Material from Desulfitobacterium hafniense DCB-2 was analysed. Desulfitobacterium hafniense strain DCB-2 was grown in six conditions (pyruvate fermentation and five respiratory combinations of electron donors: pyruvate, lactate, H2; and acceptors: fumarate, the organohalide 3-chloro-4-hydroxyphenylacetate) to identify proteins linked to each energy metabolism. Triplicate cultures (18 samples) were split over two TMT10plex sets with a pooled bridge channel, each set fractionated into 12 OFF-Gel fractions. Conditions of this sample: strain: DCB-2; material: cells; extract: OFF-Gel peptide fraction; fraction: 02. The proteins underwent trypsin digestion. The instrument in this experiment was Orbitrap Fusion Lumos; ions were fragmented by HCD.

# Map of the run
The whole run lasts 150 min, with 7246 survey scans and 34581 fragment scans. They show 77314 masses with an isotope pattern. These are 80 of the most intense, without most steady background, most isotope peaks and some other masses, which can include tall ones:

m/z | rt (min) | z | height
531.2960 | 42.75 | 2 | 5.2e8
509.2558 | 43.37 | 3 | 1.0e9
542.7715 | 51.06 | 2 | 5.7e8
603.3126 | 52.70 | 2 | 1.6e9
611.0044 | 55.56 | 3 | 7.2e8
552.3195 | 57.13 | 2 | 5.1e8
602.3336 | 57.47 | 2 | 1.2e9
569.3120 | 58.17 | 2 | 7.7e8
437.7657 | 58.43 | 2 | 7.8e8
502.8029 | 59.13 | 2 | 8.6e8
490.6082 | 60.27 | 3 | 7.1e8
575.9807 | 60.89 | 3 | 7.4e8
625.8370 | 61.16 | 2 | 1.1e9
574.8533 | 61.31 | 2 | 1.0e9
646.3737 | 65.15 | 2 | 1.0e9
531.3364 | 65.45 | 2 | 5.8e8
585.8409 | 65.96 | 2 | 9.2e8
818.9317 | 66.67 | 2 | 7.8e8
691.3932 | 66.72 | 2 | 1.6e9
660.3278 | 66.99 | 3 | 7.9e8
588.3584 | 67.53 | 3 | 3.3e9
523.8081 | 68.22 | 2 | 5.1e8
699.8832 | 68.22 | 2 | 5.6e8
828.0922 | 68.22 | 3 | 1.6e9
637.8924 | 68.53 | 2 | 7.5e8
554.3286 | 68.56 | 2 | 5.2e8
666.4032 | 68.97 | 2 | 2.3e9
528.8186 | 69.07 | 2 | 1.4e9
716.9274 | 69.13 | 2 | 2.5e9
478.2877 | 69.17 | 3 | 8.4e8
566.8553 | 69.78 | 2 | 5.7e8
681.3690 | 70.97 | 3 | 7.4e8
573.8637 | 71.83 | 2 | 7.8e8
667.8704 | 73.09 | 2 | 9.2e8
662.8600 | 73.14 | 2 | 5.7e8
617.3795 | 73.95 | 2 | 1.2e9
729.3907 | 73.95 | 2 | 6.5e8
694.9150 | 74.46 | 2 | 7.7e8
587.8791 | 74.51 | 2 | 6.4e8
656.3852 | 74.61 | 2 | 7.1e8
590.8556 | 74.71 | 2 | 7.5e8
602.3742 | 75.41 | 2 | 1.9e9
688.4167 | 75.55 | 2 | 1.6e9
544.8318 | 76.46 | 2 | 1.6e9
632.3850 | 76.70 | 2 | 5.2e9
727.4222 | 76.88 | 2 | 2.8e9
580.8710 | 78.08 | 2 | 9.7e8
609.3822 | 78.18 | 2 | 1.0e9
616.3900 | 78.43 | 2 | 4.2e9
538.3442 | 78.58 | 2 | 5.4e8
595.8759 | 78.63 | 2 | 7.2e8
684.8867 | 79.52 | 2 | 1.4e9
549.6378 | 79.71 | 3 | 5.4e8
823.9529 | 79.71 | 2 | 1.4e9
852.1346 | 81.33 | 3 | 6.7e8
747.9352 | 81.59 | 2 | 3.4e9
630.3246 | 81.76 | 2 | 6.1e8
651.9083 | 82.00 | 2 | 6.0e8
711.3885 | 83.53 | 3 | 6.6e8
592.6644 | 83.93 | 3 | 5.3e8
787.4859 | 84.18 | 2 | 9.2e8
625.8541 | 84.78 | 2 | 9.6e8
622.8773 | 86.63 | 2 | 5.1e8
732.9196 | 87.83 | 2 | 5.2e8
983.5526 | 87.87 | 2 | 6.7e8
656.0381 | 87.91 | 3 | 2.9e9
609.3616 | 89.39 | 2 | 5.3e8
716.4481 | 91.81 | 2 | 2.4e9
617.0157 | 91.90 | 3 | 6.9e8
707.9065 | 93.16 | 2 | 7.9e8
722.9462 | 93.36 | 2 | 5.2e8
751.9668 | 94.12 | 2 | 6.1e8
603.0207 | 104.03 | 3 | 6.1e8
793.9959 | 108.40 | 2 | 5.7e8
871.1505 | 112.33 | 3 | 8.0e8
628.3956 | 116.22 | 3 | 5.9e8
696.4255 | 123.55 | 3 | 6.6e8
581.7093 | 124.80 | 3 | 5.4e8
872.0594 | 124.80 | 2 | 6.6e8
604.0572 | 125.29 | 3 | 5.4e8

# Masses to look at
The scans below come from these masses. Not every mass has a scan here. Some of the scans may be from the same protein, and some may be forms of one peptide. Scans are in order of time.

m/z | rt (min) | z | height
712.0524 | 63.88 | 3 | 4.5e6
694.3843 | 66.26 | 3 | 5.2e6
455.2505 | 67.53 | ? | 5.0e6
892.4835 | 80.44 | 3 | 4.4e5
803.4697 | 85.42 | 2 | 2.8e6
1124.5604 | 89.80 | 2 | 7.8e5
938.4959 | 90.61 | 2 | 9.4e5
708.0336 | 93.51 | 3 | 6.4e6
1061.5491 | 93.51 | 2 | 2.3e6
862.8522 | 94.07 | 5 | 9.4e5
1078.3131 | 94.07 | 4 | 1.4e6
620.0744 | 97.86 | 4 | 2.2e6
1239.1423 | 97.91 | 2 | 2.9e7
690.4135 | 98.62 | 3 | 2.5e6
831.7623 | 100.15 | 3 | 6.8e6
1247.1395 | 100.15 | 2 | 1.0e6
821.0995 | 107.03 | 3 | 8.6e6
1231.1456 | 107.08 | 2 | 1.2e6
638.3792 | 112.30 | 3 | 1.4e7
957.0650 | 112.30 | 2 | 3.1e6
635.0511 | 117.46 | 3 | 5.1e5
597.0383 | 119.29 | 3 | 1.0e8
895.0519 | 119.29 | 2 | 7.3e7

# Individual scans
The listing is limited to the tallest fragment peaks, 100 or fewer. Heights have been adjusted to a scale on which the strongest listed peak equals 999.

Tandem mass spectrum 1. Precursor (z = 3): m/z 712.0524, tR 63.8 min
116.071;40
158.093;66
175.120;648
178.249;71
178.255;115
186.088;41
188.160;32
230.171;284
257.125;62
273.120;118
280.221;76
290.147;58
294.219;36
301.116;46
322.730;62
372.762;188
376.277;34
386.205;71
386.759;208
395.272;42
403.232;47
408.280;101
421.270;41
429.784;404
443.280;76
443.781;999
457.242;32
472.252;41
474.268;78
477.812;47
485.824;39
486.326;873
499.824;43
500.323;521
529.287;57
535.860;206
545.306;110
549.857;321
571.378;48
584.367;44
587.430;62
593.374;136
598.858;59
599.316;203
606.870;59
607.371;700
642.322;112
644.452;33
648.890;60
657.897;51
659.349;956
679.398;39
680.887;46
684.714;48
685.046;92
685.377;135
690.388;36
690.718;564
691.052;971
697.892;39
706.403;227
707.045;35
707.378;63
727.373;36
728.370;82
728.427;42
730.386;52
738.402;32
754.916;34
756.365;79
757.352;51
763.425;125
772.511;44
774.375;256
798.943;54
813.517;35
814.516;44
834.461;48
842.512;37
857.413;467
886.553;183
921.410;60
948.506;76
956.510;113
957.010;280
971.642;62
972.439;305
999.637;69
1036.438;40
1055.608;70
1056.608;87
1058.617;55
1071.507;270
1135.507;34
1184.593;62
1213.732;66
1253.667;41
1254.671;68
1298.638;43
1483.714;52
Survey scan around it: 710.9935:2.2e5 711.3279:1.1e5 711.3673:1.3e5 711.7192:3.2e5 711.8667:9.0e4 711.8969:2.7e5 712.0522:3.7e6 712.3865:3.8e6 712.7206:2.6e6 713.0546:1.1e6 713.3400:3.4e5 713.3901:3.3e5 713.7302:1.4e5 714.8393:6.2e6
Top hit: [+229.1629]-K[+229.1629]GQNIVDM[+15.9949]N[+0.9840]NAAIDR, probability 0.99
Peak labels: y1-NH3 = 158.093 | y1 = 175.120 | internal GQ = 186.088 | whole tag = 230.171 | internal NAA = 257.125 | y2-NH3 = 273.120 | y2 = 290.147 | b1++ = 294.219 | internal N[+0.9840]NA = 301.116 | b2++ = 322.730 | y3-NH3 = 386.205 | b3++ = 386.759 | y3 = 403.232 | b4++ = 443.781 | y4-NH3 = 457.242 | y4 = 474.268 | b5++ = 500.323 | y5 = 545.306 | b6++ = 549.857 | b1 = 587.430 | b7-NH3++ = 598.858 | b7++ = 607.371 | y6-NH3 = 642.322 | b2 = 644.452 | y6 = 659.349 | b8++ = 680.887 | parent-CH4SO+++ = 690.718 | parent-CH4SO+++ isotope = 691.052 | b9++ = 738.402 | y7-H2O = 756.365 | y7-NH3 = 757.352 | b3 = 772.511 | y7 = 774.375 | y8-CH4SO = 857.413 | b4 = 886.553 | y8 = 921.410 | a5 = 971.642 | y9-CH4SO = 972.439 | b5 = 999.637 | y9 = 1036.438 | y10-CH4SO = 1071.507 | y10 = 1135.507 | y11-CH4SO = 1184.593 | b7 = 1213.732 | y12-CH4SO = 1298.638 | y14-CH4SO = 1483.714

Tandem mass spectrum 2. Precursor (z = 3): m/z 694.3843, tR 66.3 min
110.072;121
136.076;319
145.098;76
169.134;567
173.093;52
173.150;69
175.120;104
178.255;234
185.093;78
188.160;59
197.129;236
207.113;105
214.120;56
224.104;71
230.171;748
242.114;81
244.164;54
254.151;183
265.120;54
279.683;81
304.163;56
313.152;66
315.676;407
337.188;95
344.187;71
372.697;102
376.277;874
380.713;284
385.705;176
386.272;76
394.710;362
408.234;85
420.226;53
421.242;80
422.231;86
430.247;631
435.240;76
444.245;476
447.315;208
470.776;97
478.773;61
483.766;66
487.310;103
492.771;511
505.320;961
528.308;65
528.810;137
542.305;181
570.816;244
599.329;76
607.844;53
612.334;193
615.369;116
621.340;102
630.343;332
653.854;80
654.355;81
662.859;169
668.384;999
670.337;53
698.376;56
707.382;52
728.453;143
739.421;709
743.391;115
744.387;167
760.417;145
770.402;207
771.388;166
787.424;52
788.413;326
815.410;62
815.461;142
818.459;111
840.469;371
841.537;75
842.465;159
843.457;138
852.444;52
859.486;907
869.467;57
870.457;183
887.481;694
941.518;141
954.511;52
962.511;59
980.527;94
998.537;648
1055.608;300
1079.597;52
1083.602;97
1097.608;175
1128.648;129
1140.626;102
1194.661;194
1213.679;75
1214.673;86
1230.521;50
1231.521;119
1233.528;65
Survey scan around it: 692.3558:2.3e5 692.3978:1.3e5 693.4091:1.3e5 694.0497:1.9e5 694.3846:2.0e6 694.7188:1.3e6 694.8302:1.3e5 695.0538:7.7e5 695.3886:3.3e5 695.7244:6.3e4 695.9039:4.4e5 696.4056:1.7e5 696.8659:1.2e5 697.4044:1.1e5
Top hit: [+229.1629]-REDGTVPVGTTAYEK[+229.1629], probability 0.99
Peak labels: Imm-Y = 136.076 | internal TA-CO = 145.098 | internal VP-CO = 169.134 | internal TA = 173.093 | internal VP = 197.129 | whole tag = 230.171 | internal PVG = 254.151 | b3++ = 315.676 | b4++ = 344.187 | y1 = 376.277 | b5-H2O++ = 385.705 | b1 = 386.272 | b5++ = 394.710 | b6-H2O++ = 435.240 | b6++ = 444.245 | b7-H2O++ = 483.766 | y2-H2O = 487.310 | b7++ = 492.771 | y2 = 505.320 | b8++ = 542.305 | b9++ = 570.816 | b3-H2O = 612.334 | b10++ = 621.340 | b3 = 630.343 | b11-H2O++ = 662.859 | y3 = 668.384 | b4-NH3 = 670.337 | b12-H2O++ = 698.376 | b12++ = 707.382 | y4 = 739.421 | a5 = 760.417 | b5-H2O = 770.402 | b5-NH3 = 771.388 | b5 = 788.413 | y5 = 840.469 | a6 = 859.486 | b6-H2O = 869.467 | b6-NH3 = 870.457 | b6 = 887.481 | y6 = 941.518 | y7-H2O = 980.527 | y7 = 998.537 | a8 = 1055.608 | y8-H2O = 1079.597 | b8 = 1083.602 | y8 = 1097.608 | b9 = 1140.626 | y9 = 1194.661

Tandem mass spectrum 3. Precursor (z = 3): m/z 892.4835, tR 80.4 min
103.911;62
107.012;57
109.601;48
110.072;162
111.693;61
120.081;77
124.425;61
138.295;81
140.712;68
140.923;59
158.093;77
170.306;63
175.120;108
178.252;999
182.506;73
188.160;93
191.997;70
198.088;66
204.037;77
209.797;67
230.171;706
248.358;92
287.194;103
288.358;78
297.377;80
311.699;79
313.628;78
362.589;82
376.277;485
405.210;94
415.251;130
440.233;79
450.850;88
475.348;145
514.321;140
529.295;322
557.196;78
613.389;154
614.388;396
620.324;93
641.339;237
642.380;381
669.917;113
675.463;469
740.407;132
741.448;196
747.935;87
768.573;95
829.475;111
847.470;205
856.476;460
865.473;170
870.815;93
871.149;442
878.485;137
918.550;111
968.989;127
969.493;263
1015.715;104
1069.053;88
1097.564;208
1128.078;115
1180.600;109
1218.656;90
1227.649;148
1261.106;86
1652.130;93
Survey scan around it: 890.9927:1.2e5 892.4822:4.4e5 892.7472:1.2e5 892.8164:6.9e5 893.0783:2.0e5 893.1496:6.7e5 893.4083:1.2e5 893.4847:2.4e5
Top hit: [+229.1629]-GQNIVDM[+15.9949]NNAAIDRGADSLVK[+229.1629], probability 0.98
Peak labels: whole tag = 230.171 | b1 = 287.194 | y1 = 376.277 | b2 = 415.251 | y2 = 475.348 | b3 = 529.295 | a4 = 614.388 | b4 = 642.380 | y4 = 675.463 | b5 = 741.448 | b6 = 856.476 | parent-CH4SO+++ = 871.149 | y7 = 918.550

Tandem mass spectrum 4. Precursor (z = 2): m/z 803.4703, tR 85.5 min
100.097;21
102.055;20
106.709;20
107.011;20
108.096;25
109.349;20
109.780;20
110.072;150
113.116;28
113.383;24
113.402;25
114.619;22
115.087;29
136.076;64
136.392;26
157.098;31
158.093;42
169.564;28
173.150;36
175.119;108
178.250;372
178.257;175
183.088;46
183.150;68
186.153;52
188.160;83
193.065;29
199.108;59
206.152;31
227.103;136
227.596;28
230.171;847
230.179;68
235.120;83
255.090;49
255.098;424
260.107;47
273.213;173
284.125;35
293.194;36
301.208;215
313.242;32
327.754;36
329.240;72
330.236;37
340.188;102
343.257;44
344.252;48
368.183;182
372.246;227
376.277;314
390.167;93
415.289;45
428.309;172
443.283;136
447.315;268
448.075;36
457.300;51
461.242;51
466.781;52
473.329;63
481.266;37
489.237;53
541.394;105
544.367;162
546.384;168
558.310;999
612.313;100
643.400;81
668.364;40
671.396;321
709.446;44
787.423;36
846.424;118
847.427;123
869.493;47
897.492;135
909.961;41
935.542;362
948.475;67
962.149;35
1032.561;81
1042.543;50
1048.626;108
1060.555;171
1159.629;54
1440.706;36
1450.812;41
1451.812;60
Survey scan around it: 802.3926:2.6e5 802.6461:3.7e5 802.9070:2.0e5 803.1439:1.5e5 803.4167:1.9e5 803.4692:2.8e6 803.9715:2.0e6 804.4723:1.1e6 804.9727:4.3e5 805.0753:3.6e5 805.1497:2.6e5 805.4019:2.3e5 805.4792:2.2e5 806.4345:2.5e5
Top hit: [+229.1629]-AAADLPEYVAK[+229.1629], probability 0.99
Peak labels: Imm-E = 102.055 | Imm-Y = 136.076 | internal PE-CO = 199.108 | internal PE = 227.103 | whole tag = 230.171 | a1 = 273.213 | b1 = 301.208 | internal LPE = 340.188 | a2 = 344.252 | b2 = 372.246 | y1 = 376.277 | internal PEY = 390.167 | a3 = 415.289 | b3 = 443.283 | y2 = 447.315 | internal PEYV = 489.237 | y3 = 546.384 | b4 = 558.310 | a5 = 643.400 | b5 = 671.396 | y4 = 709.446 | a7 = 869.493 | b7 = 897.492 | y6 = 935.542 | a8 = 1032.561 | b8-H2O = 1042.543 | y7 = 1048.626 | b8 = 1060.555 | b9 = 1159.629

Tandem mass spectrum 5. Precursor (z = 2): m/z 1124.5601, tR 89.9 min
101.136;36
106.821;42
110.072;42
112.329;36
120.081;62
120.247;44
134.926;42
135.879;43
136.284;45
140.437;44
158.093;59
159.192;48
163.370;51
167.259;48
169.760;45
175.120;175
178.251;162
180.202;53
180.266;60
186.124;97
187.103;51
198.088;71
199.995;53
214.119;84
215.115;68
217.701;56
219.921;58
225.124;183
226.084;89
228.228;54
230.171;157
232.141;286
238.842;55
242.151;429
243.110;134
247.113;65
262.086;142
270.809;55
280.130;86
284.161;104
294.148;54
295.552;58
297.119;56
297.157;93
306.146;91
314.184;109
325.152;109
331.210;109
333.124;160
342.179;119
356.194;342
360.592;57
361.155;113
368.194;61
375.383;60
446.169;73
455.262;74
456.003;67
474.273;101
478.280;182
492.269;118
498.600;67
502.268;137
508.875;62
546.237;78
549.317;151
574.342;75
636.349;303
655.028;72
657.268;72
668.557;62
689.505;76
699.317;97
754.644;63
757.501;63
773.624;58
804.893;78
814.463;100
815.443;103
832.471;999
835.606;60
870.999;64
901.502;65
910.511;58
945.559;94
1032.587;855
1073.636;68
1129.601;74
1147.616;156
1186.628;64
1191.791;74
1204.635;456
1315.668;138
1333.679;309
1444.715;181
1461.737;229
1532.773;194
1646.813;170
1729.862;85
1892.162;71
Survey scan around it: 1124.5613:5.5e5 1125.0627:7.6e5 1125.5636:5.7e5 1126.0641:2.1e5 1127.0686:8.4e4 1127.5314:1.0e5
Top hit: IQNVM[+15.9949]NAQEGDSLPVSAFVGR, probability 0.99
Peak labels: Imm-F = 120.081 | y1-NH3 = 158.093 | y1 = 175.120 | internal NV-CO = 186.124 | internal NV = 214.119 | y2-NH3 = 215.115 | b2-NH3 = 225.124 | y2 = 232.141 | b2 = 242.151 | internal QN = 243.110 | internal VM[+15.9949] = 247.113 | internal M[+15.9949]N = 262.086 | internal PVS = 284.161 | internal SAF = 306.146 | y3-NH3 = 314.184 | y3 = 331.210 | internal M[+15.9949]NA = 333.124 | internal QNV = 342.179 | b3 = 356.194 | internal NVM[+15.9949] = 361.155 | b4 = 455.262 | y4 = 478.280 | internal PVSAF = 502.268 | y5 = 549.317 | y6 = 636.349 | b6-NH3 = 699.317 | y8-H2O = 814.463 | y8-NH3 = 815.443 | y8 = 832.471 | y9 = 945.559 | y10 = 1032.587 | y11-H2O = 1129.601 | y11 = 1147.616 | y12-H2O = 1186.628 | y12 = 1204.635 | y13-H2O = 1315.668 | y13 = 1333.679 | y14-NH3 = 1444.715 | y14 = 1461.737 | y15 = 1532.773 | y16 = 1646.813 | y17-CH4SO = 1729.862

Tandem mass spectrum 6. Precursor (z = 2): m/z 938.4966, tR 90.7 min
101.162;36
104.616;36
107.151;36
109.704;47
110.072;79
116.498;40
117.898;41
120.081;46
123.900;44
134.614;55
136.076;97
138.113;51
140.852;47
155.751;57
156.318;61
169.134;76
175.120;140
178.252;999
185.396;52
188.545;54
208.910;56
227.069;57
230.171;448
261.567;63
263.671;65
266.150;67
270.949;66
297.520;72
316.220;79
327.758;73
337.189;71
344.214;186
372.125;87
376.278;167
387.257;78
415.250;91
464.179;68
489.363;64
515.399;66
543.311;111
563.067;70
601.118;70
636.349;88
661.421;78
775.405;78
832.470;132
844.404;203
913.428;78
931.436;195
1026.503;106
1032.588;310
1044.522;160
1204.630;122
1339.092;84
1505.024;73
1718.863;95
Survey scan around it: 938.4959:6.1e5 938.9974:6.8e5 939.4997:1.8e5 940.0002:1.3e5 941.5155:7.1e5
Compared with scan 5, this peptide measures about 372.13 Da lighter. The peaks in common include scan 5's y1, y6, y8, y10 and y12.
Top hit: [+229.1629]-NAQEGDSLPVSAFVGR, probability 0.99
Peak labels: Imm-F = 120.081 | y1 = 175.120 | whole tag = 230.171 | a1 = 316.220 | b1 = 344.214 | a2 = 387.257 | b2 = 415.250 | b3 = 543.311 | y6 = 636.349 | y8 = 832.470 | b6 = 844.404 | b7-H2O = 913.428 | b7 = 931.436 | b8-H2O = 1026.503 | y10 = 1032.588 | b8 = 1044.522 | y12 = 1204.630

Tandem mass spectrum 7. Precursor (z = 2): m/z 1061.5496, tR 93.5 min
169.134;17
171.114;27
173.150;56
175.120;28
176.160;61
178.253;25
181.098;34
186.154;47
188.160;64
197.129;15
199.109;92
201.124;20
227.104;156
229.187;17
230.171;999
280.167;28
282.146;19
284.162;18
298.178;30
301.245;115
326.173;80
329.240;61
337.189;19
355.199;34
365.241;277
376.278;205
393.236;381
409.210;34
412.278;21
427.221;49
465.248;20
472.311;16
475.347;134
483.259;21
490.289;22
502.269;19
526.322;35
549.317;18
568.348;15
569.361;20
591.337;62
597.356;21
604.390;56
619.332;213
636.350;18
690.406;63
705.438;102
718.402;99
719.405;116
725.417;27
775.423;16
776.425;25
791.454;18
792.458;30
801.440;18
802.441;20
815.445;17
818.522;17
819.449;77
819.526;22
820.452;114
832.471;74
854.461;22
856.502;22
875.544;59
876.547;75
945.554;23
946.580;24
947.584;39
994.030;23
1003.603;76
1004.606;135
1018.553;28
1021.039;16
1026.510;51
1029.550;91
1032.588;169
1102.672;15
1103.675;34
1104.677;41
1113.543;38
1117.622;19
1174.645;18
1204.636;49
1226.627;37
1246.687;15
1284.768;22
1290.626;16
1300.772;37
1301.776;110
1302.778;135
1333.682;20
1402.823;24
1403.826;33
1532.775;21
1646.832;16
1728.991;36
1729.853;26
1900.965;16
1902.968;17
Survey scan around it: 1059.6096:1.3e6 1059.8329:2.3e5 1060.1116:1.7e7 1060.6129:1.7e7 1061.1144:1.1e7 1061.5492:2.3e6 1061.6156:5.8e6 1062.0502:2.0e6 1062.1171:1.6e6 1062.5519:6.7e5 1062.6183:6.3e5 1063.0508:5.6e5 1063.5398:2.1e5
Compared with scan 5, the neutral mass is about 126.02 Da lighter. Recurring here: that scan's y6, y8, y9, y10, y12, y13, y15 and y16. Moved by the same mass: scan 5's b4 to 329.240 (b1 here).
Top hit: [+229.1629]-VM[+15.9949]NAQEGDSLPVSAFVGR, probability 0.95
Peak labels: y1 = 175.120 | whole tag = 230.171 | a1 = 301.245 | b1 = 329.240 | b2-CH4SO = 412.278 | b3-CH4SO = 526.322 | y5 = 549.317 | b4-CH4SO = 597.356 | y6 = 636.350 | b5-CH4SO = 725.417 | y8-NH3 = 815.445 | y8 = 832.471 | b6-CH4SO = 854.461 | y9 = 945.554 | b8-CH4SO = 1026.510 | parent-CH4SO++ = 1029.550 | y10 = 1032.588 | b9-CH4SO = 1113.543 | y12 = 1204.636 | b10-CH4SO = 1226.627 | b10 = 1290.626 | y13 = 1333.682 | y15 = 1532.775 | y16 = 1646.832 | y17-CH4SO = 1729.853

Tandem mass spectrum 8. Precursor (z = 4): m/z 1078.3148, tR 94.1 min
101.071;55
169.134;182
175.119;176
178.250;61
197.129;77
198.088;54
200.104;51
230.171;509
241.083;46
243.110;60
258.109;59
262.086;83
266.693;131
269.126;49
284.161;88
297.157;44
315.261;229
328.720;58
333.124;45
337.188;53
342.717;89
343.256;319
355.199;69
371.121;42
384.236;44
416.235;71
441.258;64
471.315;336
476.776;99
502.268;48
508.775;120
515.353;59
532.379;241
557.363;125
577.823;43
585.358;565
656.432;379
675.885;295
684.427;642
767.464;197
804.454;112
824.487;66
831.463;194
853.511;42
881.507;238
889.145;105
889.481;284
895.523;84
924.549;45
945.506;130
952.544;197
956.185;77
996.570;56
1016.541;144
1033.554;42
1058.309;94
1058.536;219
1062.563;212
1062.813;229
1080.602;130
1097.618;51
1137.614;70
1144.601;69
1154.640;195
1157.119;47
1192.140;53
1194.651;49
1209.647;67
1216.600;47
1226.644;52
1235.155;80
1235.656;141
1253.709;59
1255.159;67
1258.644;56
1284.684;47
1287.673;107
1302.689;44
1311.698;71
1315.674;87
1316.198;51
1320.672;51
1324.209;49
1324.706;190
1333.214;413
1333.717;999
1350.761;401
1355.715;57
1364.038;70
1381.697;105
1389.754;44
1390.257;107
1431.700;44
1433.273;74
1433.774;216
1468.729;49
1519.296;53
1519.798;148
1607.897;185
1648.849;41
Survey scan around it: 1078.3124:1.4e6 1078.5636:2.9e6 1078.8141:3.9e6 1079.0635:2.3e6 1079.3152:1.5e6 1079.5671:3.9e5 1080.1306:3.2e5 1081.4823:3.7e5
Top hit: [+229.1629]-IQNVM[+15.9949]NAQEGDSLPVSAFVGREDGTVPVGTTAYEK[+229.1629]R, probability 0.99
Peak labels: Imm-Q = 101.071 | internal PV-CO = 169.134 | y1 = 175.119 | internal PV = 197.129 | internal AQ = 200.104 | whole tag = 230.171 | internal QN = 243.110 | internal QE = 258.109 | internal M[+15.9949]N = 262.086 | y2++ = 266.693 | internal PVS = 284.161 | a1 = 315.261 | internal M[+15.9949]NA = 333.124 | b1 = 343.256 | internal PVSA = 355.199 | b2 = 471.315 | internal PVSAF = 502.268 | y2-NH3 = 515.353 | y2 = 532.379 | a3 = 557.363 | y8++ = 577.823 | b3 = 585.358 | a4 = 656.432 | y10++ = 675.885 | b4 = 684.427 | b5-CH4SO = 767.464 | y13++ = 804.454 | y4 = 824.487 | b5 = 831.463 | b6-CH4SO = 881.507 | y23+++ = 889.145 | y23+++ isotope = 889.481 | y5 = 895.523 | b6 = 945.506 | b7-CH4SO = 952.544 | y6 = 996.570 | b7 = 1016.541 | b8-CH4SO = 1080.602 | y7 = 1097.618 | y8-NH3 = 1137.614 | b8 = 1144.601 | y8 = 1154.640 | b9-CH4SO = 1209.647 | y21-NH3++ = 1226.644 | y21++ = 1235.155 | y21++ isotope = 1235.656 | y9 = 1253.709 | y22++ = 1284.684 | y23-H2O++ = 1324.209 | y23-NH3++ = 1324.706 | y23++ = 1333.214 | y23++ isotope = 1333.717 | y10 = 1350.761 | b11-CH4SO = 1381.697 | y24++ = 1389.754 | y24++ isotope = 1390.257 | y25++ = 1433.273 | y25++ isotope = 1433.774 | b12-CH4SO = 1468.729 | y27++ = 1519.296 | y27++ isotope = 1519.798 | y13 = 1607.897

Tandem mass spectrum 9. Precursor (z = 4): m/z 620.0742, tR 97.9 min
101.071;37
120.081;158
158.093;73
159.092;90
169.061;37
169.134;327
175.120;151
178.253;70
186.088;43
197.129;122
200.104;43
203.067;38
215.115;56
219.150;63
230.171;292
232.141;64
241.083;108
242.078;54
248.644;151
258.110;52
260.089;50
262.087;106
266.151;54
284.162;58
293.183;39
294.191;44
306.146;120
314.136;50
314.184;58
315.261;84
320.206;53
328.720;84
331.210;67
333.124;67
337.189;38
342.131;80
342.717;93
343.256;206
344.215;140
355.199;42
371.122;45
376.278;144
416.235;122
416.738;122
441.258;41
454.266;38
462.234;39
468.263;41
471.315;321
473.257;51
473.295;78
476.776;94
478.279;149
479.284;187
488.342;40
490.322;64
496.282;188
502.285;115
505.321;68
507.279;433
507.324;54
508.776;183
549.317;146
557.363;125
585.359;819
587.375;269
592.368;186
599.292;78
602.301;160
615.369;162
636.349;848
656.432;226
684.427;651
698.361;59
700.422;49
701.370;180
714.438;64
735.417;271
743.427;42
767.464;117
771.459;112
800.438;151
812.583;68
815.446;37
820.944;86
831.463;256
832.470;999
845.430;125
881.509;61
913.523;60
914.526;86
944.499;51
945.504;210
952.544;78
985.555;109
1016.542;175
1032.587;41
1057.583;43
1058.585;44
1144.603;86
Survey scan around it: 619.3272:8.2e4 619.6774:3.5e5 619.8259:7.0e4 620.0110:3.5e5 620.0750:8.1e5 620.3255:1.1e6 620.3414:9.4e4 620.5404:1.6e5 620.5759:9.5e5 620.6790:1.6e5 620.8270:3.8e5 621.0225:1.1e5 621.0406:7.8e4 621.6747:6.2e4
Against scan 5, the neutral mass is about 229.16 Da heavier. Shared peaks include that scan's y1, y2, y3, y4, y5, y6, y8 and y10. Moved by the same mass: scan 5's b2 to 471.315, b3 to 585.359, b4 to 684.427.
Top hit: [+229.1629]-IQNVM[+15.9949]NAQEGDSLPVSAFVGR, probability 0.99
Peak labels: Imm-Q = 101.071 | Imm-F = 120.081 | y1-NH3 = 158.093 | internal PV-CO = 169.134 | y1 = 175.120 | internal NA = 186.088 | internal PV = 197.129 | internal AQ = 200.104 | internal DS = 203.067 | y2-NH3 = 215.115 | whole tag = 230.171 | y2 = 232.141 | internal GDS-H2O = 242.078 | internal QE = 258.110 | internal GDS = 260.089 | internal M[+15.9949]N = 262.087 | internal PVS-H2O = 266.151 | internal PVS = 284.162 | internal SAF = 306.146 | y3-NH3 = 314.184 | a1 = 315.261 | y3 = 331.210 | internal M[+15.9949]NA = 333.124 | b1 = 343.256 | internal PVSA = 355.199 | y8++ = 416.738 | b2 = 471.315 | y4 = 478.279 | y5 = 549.317 | a3 = 557.363 | b3 = 585.359 | y6 = 636.349 | a4 = 656.432 | b4 = 684.427 | y7 = 735.417 | b5-CH4SO = 767.464 | y8-NH3 = 815.446 | b5 = 831.463 | y8 = 832.470 | b6-CH4SO = 881.509 | b6 = 945.504 | b7-CH4SO = 952.544 | b7 = 1016.542 | y10 = 1032.587 | b8 = 1144.603

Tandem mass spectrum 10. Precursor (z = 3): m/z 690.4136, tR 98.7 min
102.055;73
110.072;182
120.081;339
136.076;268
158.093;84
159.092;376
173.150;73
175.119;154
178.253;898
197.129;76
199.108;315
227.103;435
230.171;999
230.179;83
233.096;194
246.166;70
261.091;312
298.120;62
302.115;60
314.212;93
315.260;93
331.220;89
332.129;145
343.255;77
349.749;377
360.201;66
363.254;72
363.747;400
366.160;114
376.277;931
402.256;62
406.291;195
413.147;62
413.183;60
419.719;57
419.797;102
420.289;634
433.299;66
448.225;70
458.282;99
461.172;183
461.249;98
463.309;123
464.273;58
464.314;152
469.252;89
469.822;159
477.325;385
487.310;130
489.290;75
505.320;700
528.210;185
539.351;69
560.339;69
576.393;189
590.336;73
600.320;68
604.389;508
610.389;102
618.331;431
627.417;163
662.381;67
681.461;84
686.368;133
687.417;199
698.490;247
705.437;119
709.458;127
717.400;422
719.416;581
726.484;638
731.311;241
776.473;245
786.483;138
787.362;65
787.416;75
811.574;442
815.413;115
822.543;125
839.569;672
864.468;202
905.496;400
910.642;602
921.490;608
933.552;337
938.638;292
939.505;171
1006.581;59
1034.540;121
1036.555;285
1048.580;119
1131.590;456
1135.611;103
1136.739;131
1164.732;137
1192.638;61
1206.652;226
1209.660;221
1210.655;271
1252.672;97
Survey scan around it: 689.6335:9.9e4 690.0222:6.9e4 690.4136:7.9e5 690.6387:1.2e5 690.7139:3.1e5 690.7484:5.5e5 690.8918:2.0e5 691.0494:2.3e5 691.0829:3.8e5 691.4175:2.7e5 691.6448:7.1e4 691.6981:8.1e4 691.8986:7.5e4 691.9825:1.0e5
Top hit: [+229.1629]-RGIAVIVPEWDVEK[+229.1629], probability 0.99
Peak labels: Imm-E = 102.055 | Imm-W = 159.092 | whole tag = 230.171 | b4++ = 314.212 | b5++ = 363.747 | y1 = 376.277 | internal PEW = 413.183 | b6++ = 420.289 | b7++ = 469.822 | y2-H2O = 487.310 | y2 = 505.320 | internal PEWD = 528.210 | b3-NH3 = 539.351 | y3 = 604.389 | b4-NH3 = 610.389 | b4 = 627.417 | a5 = 698.490 | b5-NH3 = 709.458 | y4 = 719.416 | b5 = 726.484 | a6 = 811.574 | b6-NH3 = 822.543 | b6 = 839.569 | y5 = 905.496 | a7 = 910.642 | b7 = 938.638 | y6 = 1034.540 | y7 = 1131.590 | a9 = 1136.739 | b9 = 1164.732

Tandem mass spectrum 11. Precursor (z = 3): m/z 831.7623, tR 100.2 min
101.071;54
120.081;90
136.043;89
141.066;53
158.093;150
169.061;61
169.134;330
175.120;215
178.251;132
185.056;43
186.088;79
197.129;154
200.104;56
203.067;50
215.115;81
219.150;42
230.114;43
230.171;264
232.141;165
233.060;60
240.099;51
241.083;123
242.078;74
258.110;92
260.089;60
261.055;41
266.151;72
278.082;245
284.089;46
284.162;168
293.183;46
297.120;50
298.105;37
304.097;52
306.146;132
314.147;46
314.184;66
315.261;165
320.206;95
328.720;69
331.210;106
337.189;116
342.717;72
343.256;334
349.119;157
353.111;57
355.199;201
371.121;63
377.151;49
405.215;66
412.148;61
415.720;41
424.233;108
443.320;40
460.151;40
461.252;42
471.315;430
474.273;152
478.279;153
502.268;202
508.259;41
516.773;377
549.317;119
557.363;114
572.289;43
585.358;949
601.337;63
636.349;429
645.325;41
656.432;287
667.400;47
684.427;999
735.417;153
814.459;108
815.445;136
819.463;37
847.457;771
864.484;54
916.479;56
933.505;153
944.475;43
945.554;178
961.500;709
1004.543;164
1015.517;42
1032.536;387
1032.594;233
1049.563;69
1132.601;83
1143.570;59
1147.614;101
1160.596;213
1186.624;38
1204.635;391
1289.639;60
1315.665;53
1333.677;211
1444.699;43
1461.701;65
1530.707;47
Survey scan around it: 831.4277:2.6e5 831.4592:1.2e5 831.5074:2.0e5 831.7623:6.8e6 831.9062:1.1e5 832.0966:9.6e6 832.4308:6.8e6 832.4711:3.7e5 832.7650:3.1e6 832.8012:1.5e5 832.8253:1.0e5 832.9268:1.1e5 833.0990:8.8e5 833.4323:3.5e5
Against scan 9, the neutral mass is about 16.00 Da heavier. Shared peaks include that scan's y1, y2, y3, y4, y5, y6, y7 and y10. Shifted by that mass: that scan's b5 to 847.457, b6 to 961.500, b7 to 1032.536, b8 to 1160.596.
Top hit: [+229.1629]-IQNVM[+31.9898]NAQEGDSLPVSAFVGR, probability 0.90
Peak labels: Imm-Q = 101.071 | Imm-F = 120.081 | y1-NH3 = 158.093 | internal PV-CO = 169.134 | y1 = 175.120 | internal DS-H2O = 185.056 | internal NA = 186.088 | internal PV = 197.129 | internal AQ = 200.104 | internal DS = 203.067 | y2-NH3 = 215.115 | internal QE-CO = 230.114 | whole tag = 230.171 | y2 = 232.141 | internal QE-H2O = 240.099 | internal GDS-H2O = 242.078 | internal QE = 258.110 | internal GDS = 260.089 | internal PVS-H2O = 266.151 | internal M[+31.9898]N = 278.082 | internal PVS = 284.162 | internal SAF = 306.146 | internal NAQ = 314.147 | y3-NH3 = 314.184 | a1 = 315.261 | y3 = 331.210 | b1 = 343.256 | internal M[+31.9898]NA = 349.119 | internal PVSA = 355.199 | internal NVM[+31.9898] = 377.151 | internal VSAF = 405.215 | a2 = 443.320 | y4-NH3 = 461.252 | b2 = 471.315 | y4 = 478.279 | internal PVSAF = 502.268 | y5 = 549.317 | a3 = 557.363 | b3 = 585.358 | internal PVSAFV = 601.337 | y6 = 636.349 | a4 = 656.432 | b4-NH3 = 667.400 | b4 = 684.427 | y7 = 735.417 | y8-H2O = 814.459 | y8-NH3 = 815.445 | a5 = 819.463 | b5 = 847.457 | a6 = 933.505 | b6-NH3 = 944.475 | y9 = 945.554 | b6 = 961.500 | a7 = 1004.543 | b7-NH3 = 1015.517 | b7 = 1032.536 | y10 = 1032.594 | a8 = 1132.601 | b8-NH3 = 1143.570 | y11 = 1147.614 | b8 = 1160.596 | y12-H2O = 1186.624 | y12 = 1204.635 | b9 = 1289.639 | y13-H2O = 1315.665 | y13 = 1333.677 | b11 = 1461.701 | b12-H2O = 1530.707

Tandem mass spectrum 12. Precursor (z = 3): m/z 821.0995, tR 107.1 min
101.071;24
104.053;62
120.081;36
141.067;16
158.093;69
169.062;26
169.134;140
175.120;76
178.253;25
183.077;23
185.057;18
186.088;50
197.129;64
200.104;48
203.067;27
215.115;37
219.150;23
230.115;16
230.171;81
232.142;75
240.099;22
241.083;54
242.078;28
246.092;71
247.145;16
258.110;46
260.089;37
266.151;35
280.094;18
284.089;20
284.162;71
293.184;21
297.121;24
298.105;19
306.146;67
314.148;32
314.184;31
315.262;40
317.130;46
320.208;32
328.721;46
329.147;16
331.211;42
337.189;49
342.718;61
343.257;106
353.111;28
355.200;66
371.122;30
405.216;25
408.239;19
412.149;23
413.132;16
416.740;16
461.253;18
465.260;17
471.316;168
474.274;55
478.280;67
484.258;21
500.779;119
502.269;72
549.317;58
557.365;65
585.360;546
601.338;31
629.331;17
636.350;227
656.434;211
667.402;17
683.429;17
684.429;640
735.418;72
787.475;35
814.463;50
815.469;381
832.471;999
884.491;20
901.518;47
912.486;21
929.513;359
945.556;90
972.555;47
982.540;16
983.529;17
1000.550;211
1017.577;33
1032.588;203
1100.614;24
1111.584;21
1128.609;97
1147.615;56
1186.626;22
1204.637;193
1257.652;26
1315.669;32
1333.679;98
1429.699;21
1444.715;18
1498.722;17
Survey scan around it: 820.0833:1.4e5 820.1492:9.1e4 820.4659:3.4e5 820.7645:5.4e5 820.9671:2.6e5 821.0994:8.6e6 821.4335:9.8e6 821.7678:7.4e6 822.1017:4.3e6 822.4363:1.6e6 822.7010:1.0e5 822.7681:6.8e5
Relative to scan 9, this peptide measures about 15.99 Da lighter. Recurring here: that scan's y3, y4, y5, y6, y7, y8, y8++ and y10. Moved by the same mass: that scan's b5 to 815.469, b6 to 929.513, b7 to 1000.550, b8 to 1128.609.
Top hit: [+229.1629]-IQNVMNAQEGDSLPVSAFVGR, probability 0.99
Peak labels: Imm-Q = 101.071 | Imm-M = 104.053 | Imm-F = 120.081 | y1-NH3 = 158.093 | internal PV-CO = 169.134 | y1 = 175.120 | internal DS-H2O = 185.057 | internal NA = 186.088 | internal PV = 197.129 | internal AQ = 200.104 | internal DS = 203.067 | y2-NH3 = 215.115 | internal FV-CO = 219.150 | internal QE-CO = 230.115 | whole tag = 230.171 | y2 = 232.142 | internal QE-H2O = 240.099 | internal GDS-H2O = 242.078 | internal MN = 246.092 | internal FV = 247.145 | internal QE = 258.110 | internal GDS = 260.089 | internal PVS-H2O = 266.151 | internal PVS = 284.162 | internal SAF = 306.146 | internal NAQ = 314.148 | y3-NH3 = 314.184 | a1 = 315.262 | internal MNA = 317.130 | internal AQE = 329.147 | y3 = 331.211 | b1 = 343.257 | internal PVSA = 355.200 | internal VSAF = 405.216 | y8++ = 416.740 | y4-NH3 = 461.253 | b2 = 471.316 | y4 = 478.280 | internal PVSAF = 502.269 | y5 = 549.317 | a3 = 557.365 | b3 = 585.360 | internal PVSAFV = 601.338 | y6 = 636.350 | a4 = 656.434 | b4-NH3 = 667.402 | b4 = 684.429 | y7 = 735.418 | a5 = 787.475 | y8-H2O = 814.463 | b5 = 815.469 | y8 = 832.471 | a6 = 901.518 | b6-NH3 = 912.486 | b6 = 929.513 | y9 = 945.556 | a7 = 972.555 | b7-H2O = 982.540 | b7-NH3 = 983.529 | b7 = 1000.550 | y10 = 1032.588 | a8 = 1100.614 | b8-NH3 = 1111.584 | b8 = 1128.609 | y11 = 1147.615 | y12-H2O = 1186.626 | y12 = 1204.637 | b9 = 1257.652 | y13-H2O = 1315.669 | y13 = 1333.679 | b11 = 1429.699 | y14-NH3 = 1444.715 | b12-H2O = 1498.722

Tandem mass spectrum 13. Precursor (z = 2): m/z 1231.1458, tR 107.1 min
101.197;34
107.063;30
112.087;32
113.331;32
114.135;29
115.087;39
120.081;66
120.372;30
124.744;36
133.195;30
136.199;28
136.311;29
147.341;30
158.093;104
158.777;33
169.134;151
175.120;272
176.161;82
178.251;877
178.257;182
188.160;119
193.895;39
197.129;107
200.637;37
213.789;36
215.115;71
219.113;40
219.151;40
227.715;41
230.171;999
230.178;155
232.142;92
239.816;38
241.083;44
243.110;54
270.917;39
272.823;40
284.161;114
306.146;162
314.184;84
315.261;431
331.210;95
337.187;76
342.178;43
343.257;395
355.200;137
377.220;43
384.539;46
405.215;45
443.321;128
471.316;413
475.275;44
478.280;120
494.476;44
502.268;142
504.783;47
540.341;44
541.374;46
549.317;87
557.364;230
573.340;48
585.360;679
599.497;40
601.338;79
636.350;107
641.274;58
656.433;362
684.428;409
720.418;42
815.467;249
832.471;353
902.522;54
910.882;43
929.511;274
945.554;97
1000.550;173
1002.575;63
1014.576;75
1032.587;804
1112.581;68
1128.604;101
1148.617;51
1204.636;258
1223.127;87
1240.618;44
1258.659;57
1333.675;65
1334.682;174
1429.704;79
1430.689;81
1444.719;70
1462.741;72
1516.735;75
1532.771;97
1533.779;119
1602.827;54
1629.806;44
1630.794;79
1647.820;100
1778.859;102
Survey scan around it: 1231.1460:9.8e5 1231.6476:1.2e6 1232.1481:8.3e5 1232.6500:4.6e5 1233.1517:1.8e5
The same neutral mass as scan 12, at another charge and at about the same time. The peaks in common include that scan's y4, y5, y6, y8, y9, y10, y12 and y13.
Top hit: [+229.1629]-IQNVMNAQEGDSLPVSAFVGR, probability 0.99
Peak labels: Imm-R-NH3 = 112.087 | Imm-F = 120.081 | y1-NH3 = 158.093 | internal PV-CO = 169.134 | y1 = 175.120 | internal PV = 197.129 | y2-NH3 = 215.115 | internal AF = 219.113 | whole tag = 230.171 | y2 = 232.142 | internal QN = 243.110 | internal PVS = 284.161 | internal SAF = 306.146 | y3-NH3 = 314.184 | a1 = 315.261 | y3 = 331.210 | internal QNV = 342.178 | b1 = 343.257 | internal PVSA = 355.200 | internal VSAF = 405.215 | a2 = 443.321 | b2 = 471.316 | y4 = 478.280 | internal PVSAF = 502.268 | y5 = 549.317 | a3 = 557.364 | b3 = 585.360 | internal PVSAFV = 601.338 | y6 = 636.350 | a4 = 656.433 | b4 = 684.428 | b5 = 815.467 | y8 = 832.471 | b6 = 929.511 | y9 = 945.554 | b7 = 1000.550 | y10-H2O = 1014.576 | y10 = 1032.587 | b8 = 1128.604 | y12 = 1204.636 | b9-NH3 = 1240.618 | y13 = 1333.675 | b11 = 1429.704 | y14-NH3 = 1444.719 | b12 = 1516.735 | y15 = 1532.771 | y15 isotope = 1533.779 | b13 = 1629.806

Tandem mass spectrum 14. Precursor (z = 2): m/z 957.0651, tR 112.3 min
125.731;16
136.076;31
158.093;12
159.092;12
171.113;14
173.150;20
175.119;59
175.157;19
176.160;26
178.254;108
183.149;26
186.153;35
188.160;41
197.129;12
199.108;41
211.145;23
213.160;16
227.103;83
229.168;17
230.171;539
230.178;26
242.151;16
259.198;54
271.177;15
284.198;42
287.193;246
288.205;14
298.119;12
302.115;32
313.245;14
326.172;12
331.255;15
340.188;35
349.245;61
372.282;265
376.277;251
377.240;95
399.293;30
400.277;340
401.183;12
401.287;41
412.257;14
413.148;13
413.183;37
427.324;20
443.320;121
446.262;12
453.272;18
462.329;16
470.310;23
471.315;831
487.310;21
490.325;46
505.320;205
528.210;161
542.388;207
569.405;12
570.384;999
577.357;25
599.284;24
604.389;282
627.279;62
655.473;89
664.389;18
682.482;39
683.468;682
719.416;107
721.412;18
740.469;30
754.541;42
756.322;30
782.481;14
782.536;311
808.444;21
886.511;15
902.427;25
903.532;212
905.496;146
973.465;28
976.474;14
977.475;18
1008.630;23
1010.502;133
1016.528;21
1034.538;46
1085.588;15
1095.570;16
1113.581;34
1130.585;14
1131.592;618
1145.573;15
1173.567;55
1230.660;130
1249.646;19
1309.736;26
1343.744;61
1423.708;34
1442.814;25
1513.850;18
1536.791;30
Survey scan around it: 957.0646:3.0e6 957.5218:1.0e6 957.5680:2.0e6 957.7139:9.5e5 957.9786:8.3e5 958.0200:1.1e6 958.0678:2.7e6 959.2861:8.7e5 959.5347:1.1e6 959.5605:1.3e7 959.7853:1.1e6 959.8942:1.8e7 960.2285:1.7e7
Compared with scan 10, this peptide measures about 156.10 Da lighter. Recurring here: that scan's y1, y2, y3, y4, y5, y6 and y7. Moved by the same mass: scan 10's b4 to 471.315 (b3 here), b5 to 570.384 (b4 here), b6 to 683.468 (b5 here), b7 to 782.536 (b6 here), b9 to 1008.630 (b8 here).
Top hit: [+229.1629]-GIAVIVPEWDVEK[+229.1629], probability 0.99
Peak labels: Imm-W = 159.092 | internal AV = 171.113 | internal VP = 197.129 | internal PE-CO = 199.108 | internal VI = 213.160 | internal PE = 227.103 | whole tag = 230.171 | a1 = 259.198 | internal IAV = 284.198 | b1 = 287.193 | internal WD = 302.115 | internal VPE = 326.172 | a2 = 372.282 | y1 = 376.277 | b2 = 400.277 | internal WDV = 401.183 | internal PEW = 413.183 | a3 = 443.320 | b3 = 471.315 | y2-H2O = 487.310 | y2 = 505.320 | internal PEWD = 528.210 | a4 = 542.388 | b4 = 570.384 | y3 = 604.389 | internal PEWDV = 627.279 | a5 = 655.473 | b5 = 683.468 | y4 = 719.416 | a6 = 754.541 | internal PEWDVE = 756.322 | b6 = 782.536 | y5 = 905.496 | b8 = 1008.630 | y6-H2O = 1016.528 | y6 = 1034.538 | y7-H2O = 1113.581 | y7 = 1131.592 | y8 = 1230.660 | b10 = 1309.736 | y9 = 1343.744 | y10 = 1442.814 | y11 = 1513.850
Apparently also in the isolation window: [+229.1629]-FLSSGSSDYPIELLR (2+), giving y1 = 175.119 | y2 = 288.205 | y3 = 401.287 | b2 = 490.325 | b3 = 577.357 | b4 = 664.389 | b5 = 721.412 | y6 = 740.469 | b6 = 808.444 | y7 = 903.532 | b8 = 1010.502 | b9 = 1173.567 | y11 = 1249.646 | y13 = 1423.708 | y14 = 1536.791

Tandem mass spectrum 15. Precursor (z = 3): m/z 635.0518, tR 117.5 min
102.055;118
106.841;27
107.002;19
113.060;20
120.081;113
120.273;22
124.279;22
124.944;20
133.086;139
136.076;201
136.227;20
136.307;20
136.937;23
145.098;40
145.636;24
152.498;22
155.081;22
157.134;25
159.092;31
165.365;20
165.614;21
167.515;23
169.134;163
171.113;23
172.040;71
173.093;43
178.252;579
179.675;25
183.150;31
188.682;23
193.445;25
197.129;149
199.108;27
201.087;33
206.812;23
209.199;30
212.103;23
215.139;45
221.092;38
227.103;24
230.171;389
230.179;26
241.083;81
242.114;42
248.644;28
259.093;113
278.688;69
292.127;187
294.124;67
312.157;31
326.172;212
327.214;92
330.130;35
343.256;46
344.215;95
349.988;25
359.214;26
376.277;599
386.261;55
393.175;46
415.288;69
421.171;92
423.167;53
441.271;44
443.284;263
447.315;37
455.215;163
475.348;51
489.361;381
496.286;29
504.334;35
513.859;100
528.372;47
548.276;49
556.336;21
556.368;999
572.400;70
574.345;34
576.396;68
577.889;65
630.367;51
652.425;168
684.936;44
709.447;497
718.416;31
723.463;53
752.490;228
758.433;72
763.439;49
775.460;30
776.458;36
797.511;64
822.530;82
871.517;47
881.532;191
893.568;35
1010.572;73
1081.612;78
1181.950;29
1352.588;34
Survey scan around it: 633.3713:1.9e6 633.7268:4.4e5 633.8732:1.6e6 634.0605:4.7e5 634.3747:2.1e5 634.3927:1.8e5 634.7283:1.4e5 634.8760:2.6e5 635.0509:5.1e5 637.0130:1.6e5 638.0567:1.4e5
Top hit: [+229.1629]-NVIPVEEALGYLK[+229.1629], probability 0.99
Peak labels: Imm-E = 102.055 | Imm-Y = 136.076 | internal PV-CO = 169.134 | internal LG = 171.113 | internal EA-CO = 173.093 | internal PV = 197.129 | internal EA = 201.087 | internal GY = 221.092 | whole tag = 230.171 | internal EE-H2O = 241.083 | internal EE = 259.093 | internal PVE = 326.172 | internal EEA = 330.130 | b1 = 344.215 | y1 = 376.277 | a2 = 415.288 | b2 = 443.284 | internal PVEE = 455.215 | y2 = 489.361 | a3 = 528.372 | b3 = 556.368 | y3 = 652.425 | y4 = 709.447 | b5 = 752.490 | y5 = 822.530 | b6 = 881.532 | y6 = 893.568 | b7 = 1010.572 | b8 = 1081.612

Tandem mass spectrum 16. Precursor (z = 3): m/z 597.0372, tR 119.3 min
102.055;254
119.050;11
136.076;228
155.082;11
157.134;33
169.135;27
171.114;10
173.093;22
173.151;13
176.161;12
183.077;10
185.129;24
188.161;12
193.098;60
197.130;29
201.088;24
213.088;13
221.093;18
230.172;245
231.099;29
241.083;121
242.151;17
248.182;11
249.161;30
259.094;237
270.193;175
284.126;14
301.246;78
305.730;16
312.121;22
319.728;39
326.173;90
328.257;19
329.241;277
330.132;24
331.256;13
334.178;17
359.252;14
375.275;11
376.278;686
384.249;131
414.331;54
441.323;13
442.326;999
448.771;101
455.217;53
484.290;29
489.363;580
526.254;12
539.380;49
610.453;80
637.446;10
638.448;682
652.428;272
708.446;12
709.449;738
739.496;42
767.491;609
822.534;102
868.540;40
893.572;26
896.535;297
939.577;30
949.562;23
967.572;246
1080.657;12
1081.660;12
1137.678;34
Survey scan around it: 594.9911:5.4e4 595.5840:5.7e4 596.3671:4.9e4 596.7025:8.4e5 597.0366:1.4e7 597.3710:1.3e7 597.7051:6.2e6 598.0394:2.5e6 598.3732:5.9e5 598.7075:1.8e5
Against scan 15, the neutral mass is about 114.04 Da lighter. Recurring here: scan 15's y1, y2, y3, y4, y5 and y6. Shifted by that mass: that scan's b2 to 329.241 (b1 here), b3 to 442.326 (b2 here), b5 to 638.448 (b4 here), b6 to 767.491 (b5 here), b7 to 896.535 (b6 here).
Top hit: [+229.1629]-VIPVEEALGYLK[+229.1629], probability 0.99
Peak labels: Imm-E = 102.055 | Imm-Y = 136.076 | internal AL-CO = 157.134 | internal PV-CO = 169.135 | internal LG = 171.114 | internal EA-CO = 173.093 | internal EA-H2O = 183.077 | internal AL = 185.129 | internal GY-CO = 193.098 | internal PV = 197.130 | internal EA = 201.088 | internal GY = 221.093 | whole tag = 230.172 | internal EE-CO = 231.099 | internal EE-H2O = 241.083 | internal ALG = 242.151 | internal EE = 259.094 | a1 = 301.246 | internal EEA-H2O = 312.121 | internal PVE = 326.173 | b1 = 329.241 | internal EEA = 330.132 | internal LGY = 334.178 | y1-NH3 = 359.252 | y1 = 376.278 | a2 = 414.331 | b2 = 442.326 | internal PVEE = 455.217 | y2 = 489.363 | internal PVEEA = 526.254 | b3 = 539.380 | a4 = 610.453 | b4 = 638.448 | y3 = 652.428 | y4 = 709.449 | a5 = 739.496 | b5 = 767.491 | y5 = 822.534 | a6 = 868.540 | y6 = 893.572 | b6 = 896.535 | a7 = 939.577 | b7-H2O = 949.562 | b7 = 967.572 | b8 = 1080.657 | b8 isotope = 1081.660 | b9 = 1137.678

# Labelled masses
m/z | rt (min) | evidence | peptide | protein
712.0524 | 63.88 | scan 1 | [+229.1629]-K[+229.1629]GQNIVDM[+15.9949]N[+0.9840]NAAIDR | Pyruvate:ferredoxin oxidoreductase (B8FY18)
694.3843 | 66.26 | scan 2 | [+229.1629]-REDGTVPVGTTAYEK[+229.1629] | Pyruvate:ferredoxin oxidoreductase (B8FY18)
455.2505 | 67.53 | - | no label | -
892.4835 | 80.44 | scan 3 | [+229.1629]-GQNIVDM[+15.9949]NNAAIDRGADSLVK[+229.1629] | Pyruvate:ferredoxin oxidoreductase (B8FY18)
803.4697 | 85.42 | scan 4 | [+229.1629]-AAADLPEYVAK[+229.1629] | Pyruvate:ferredoxin oxidoreductase (B8FY18)
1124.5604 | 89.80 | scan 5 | IQNVM[+15.9949]NAQEGDSLPVSAFVGR | Pyruvate:ferredoxin oxidoreductase (B8FY18)
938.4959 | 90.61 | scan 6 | [+229.1629]-NAQEGDSLPVSAFVGR | Pyruvate:ferredoxin oxidoreductase (B8FY18)
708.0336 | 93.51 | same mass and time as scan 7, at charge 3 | [+229.1629]-VM[+15.9949]NAQEGDSLPVSAFVGR | Pyruvate:ferredoxin oxidoreductase (B8FY18)
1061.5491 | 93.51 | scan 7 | [+229.1629]-VM[+15.9949]NAQEGDSLPVSAFVGR | Pyruvate:ferredoxin oxidoreductase (B8FY18)
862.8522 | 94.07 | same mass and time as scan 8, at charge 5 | [+229.1629]-IQNVM[+15.9949]NAQEGDSLPVSAFVGREDGTVPVGTTAYEK[+229.1629]R | Pyruvate:ferredoxin oxidoreductase (B8FY18)
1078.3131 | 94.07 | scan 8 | [+229.1629]-IQNVM[+15.9949]NAQEGDSLPVSAFVGREDGTVPVGTTAYEK[+229.1629]R | Pyruvate:ferredoxin oxidoreductase (B8FY18)
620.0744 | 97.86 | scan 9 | [+229.1629]-IQNVM[+15.9949]NAQEGDSLPVSAFVGR | Pyruvate:ferredoxin oxidoreductase (B8FY18)
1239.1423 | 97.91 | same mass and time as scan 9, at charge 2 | [+229.1629]-IQNVM[+15.9949]NAQEGDSLPVSAFVGR | Pyruvate:ferredoxin oxidoreductase (B8FY18)
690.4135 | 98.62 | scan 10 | [+229.1629]-RGIAVIVPEWDVEK[+229.1629] | Pyruvate:ferredoxin oxidoreductase (B8FY18)
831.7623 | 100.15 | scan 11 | [+229.1629]-IQNVM[+31.9898]NAQEGDSLPVSAFVGR | Pyruvate:ferredoxin oxidoreductase (B8FY18)
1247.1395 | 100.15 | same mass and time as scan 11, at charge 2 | [+229.1629]-IQNVM[+31.9898]NAQEGDSLPVSAFVGR | Pyruvate:ferredoxin oxidoreductase (B8FY18)
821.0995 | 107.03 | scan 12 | [+229.1629]-IQNVMNAQEGDSLPVSAFVGR | Pyruvate:ferredoxin oxidoreductase (B8FY18)
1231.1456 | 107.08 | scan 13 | [+229.1629]-IQNVMNAQEGDSLPVSAFVGR | Pyruvate:ferredoxin oxidoreductase (B8FY18)
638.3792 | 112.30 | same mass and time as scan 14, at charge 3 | [+229.1629]-GIAVIVPEWDVEK[+229.1629] | Pyruvate:ferredoxin oxidoreductase (B8FY18)
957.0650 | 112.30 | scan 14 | [+229.1629]-GIAVIVPEWDVEK[+229.1629] | Pyruvate:ferredoxin oxidoreductase (B8FY18)
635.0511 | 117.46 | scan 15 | [+229.1629]-NVIPVEEALGYLK[+229.1629] | Pyruvate:ferredoxin oxidoreductase (B8FY18)
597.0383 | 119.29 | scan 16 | [+229.1629]-VIPVEEALGYLK[+229.1629] | Pyruvate:ferredoxin oxidoreductase (B8FY18)
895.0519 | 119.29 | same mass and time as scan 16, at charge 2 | [+229.1629]-VIPVEEALGYLK[+229.1629] | Pyruvate:ferredoxin oxidoreductase (B8FY18)

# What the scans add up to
- Scans 1, 2, 3, 4, 5, 6, 7, 8, 9, 10, 11, 12, 13, 14, 15 and 16: 12 peptides of Pyruvate:ferredoxin oxidoreductase (Dhaf_0054, B8FY18). These scans cover residues 569-581, 591-612 and 631-690 of its 1176 residues.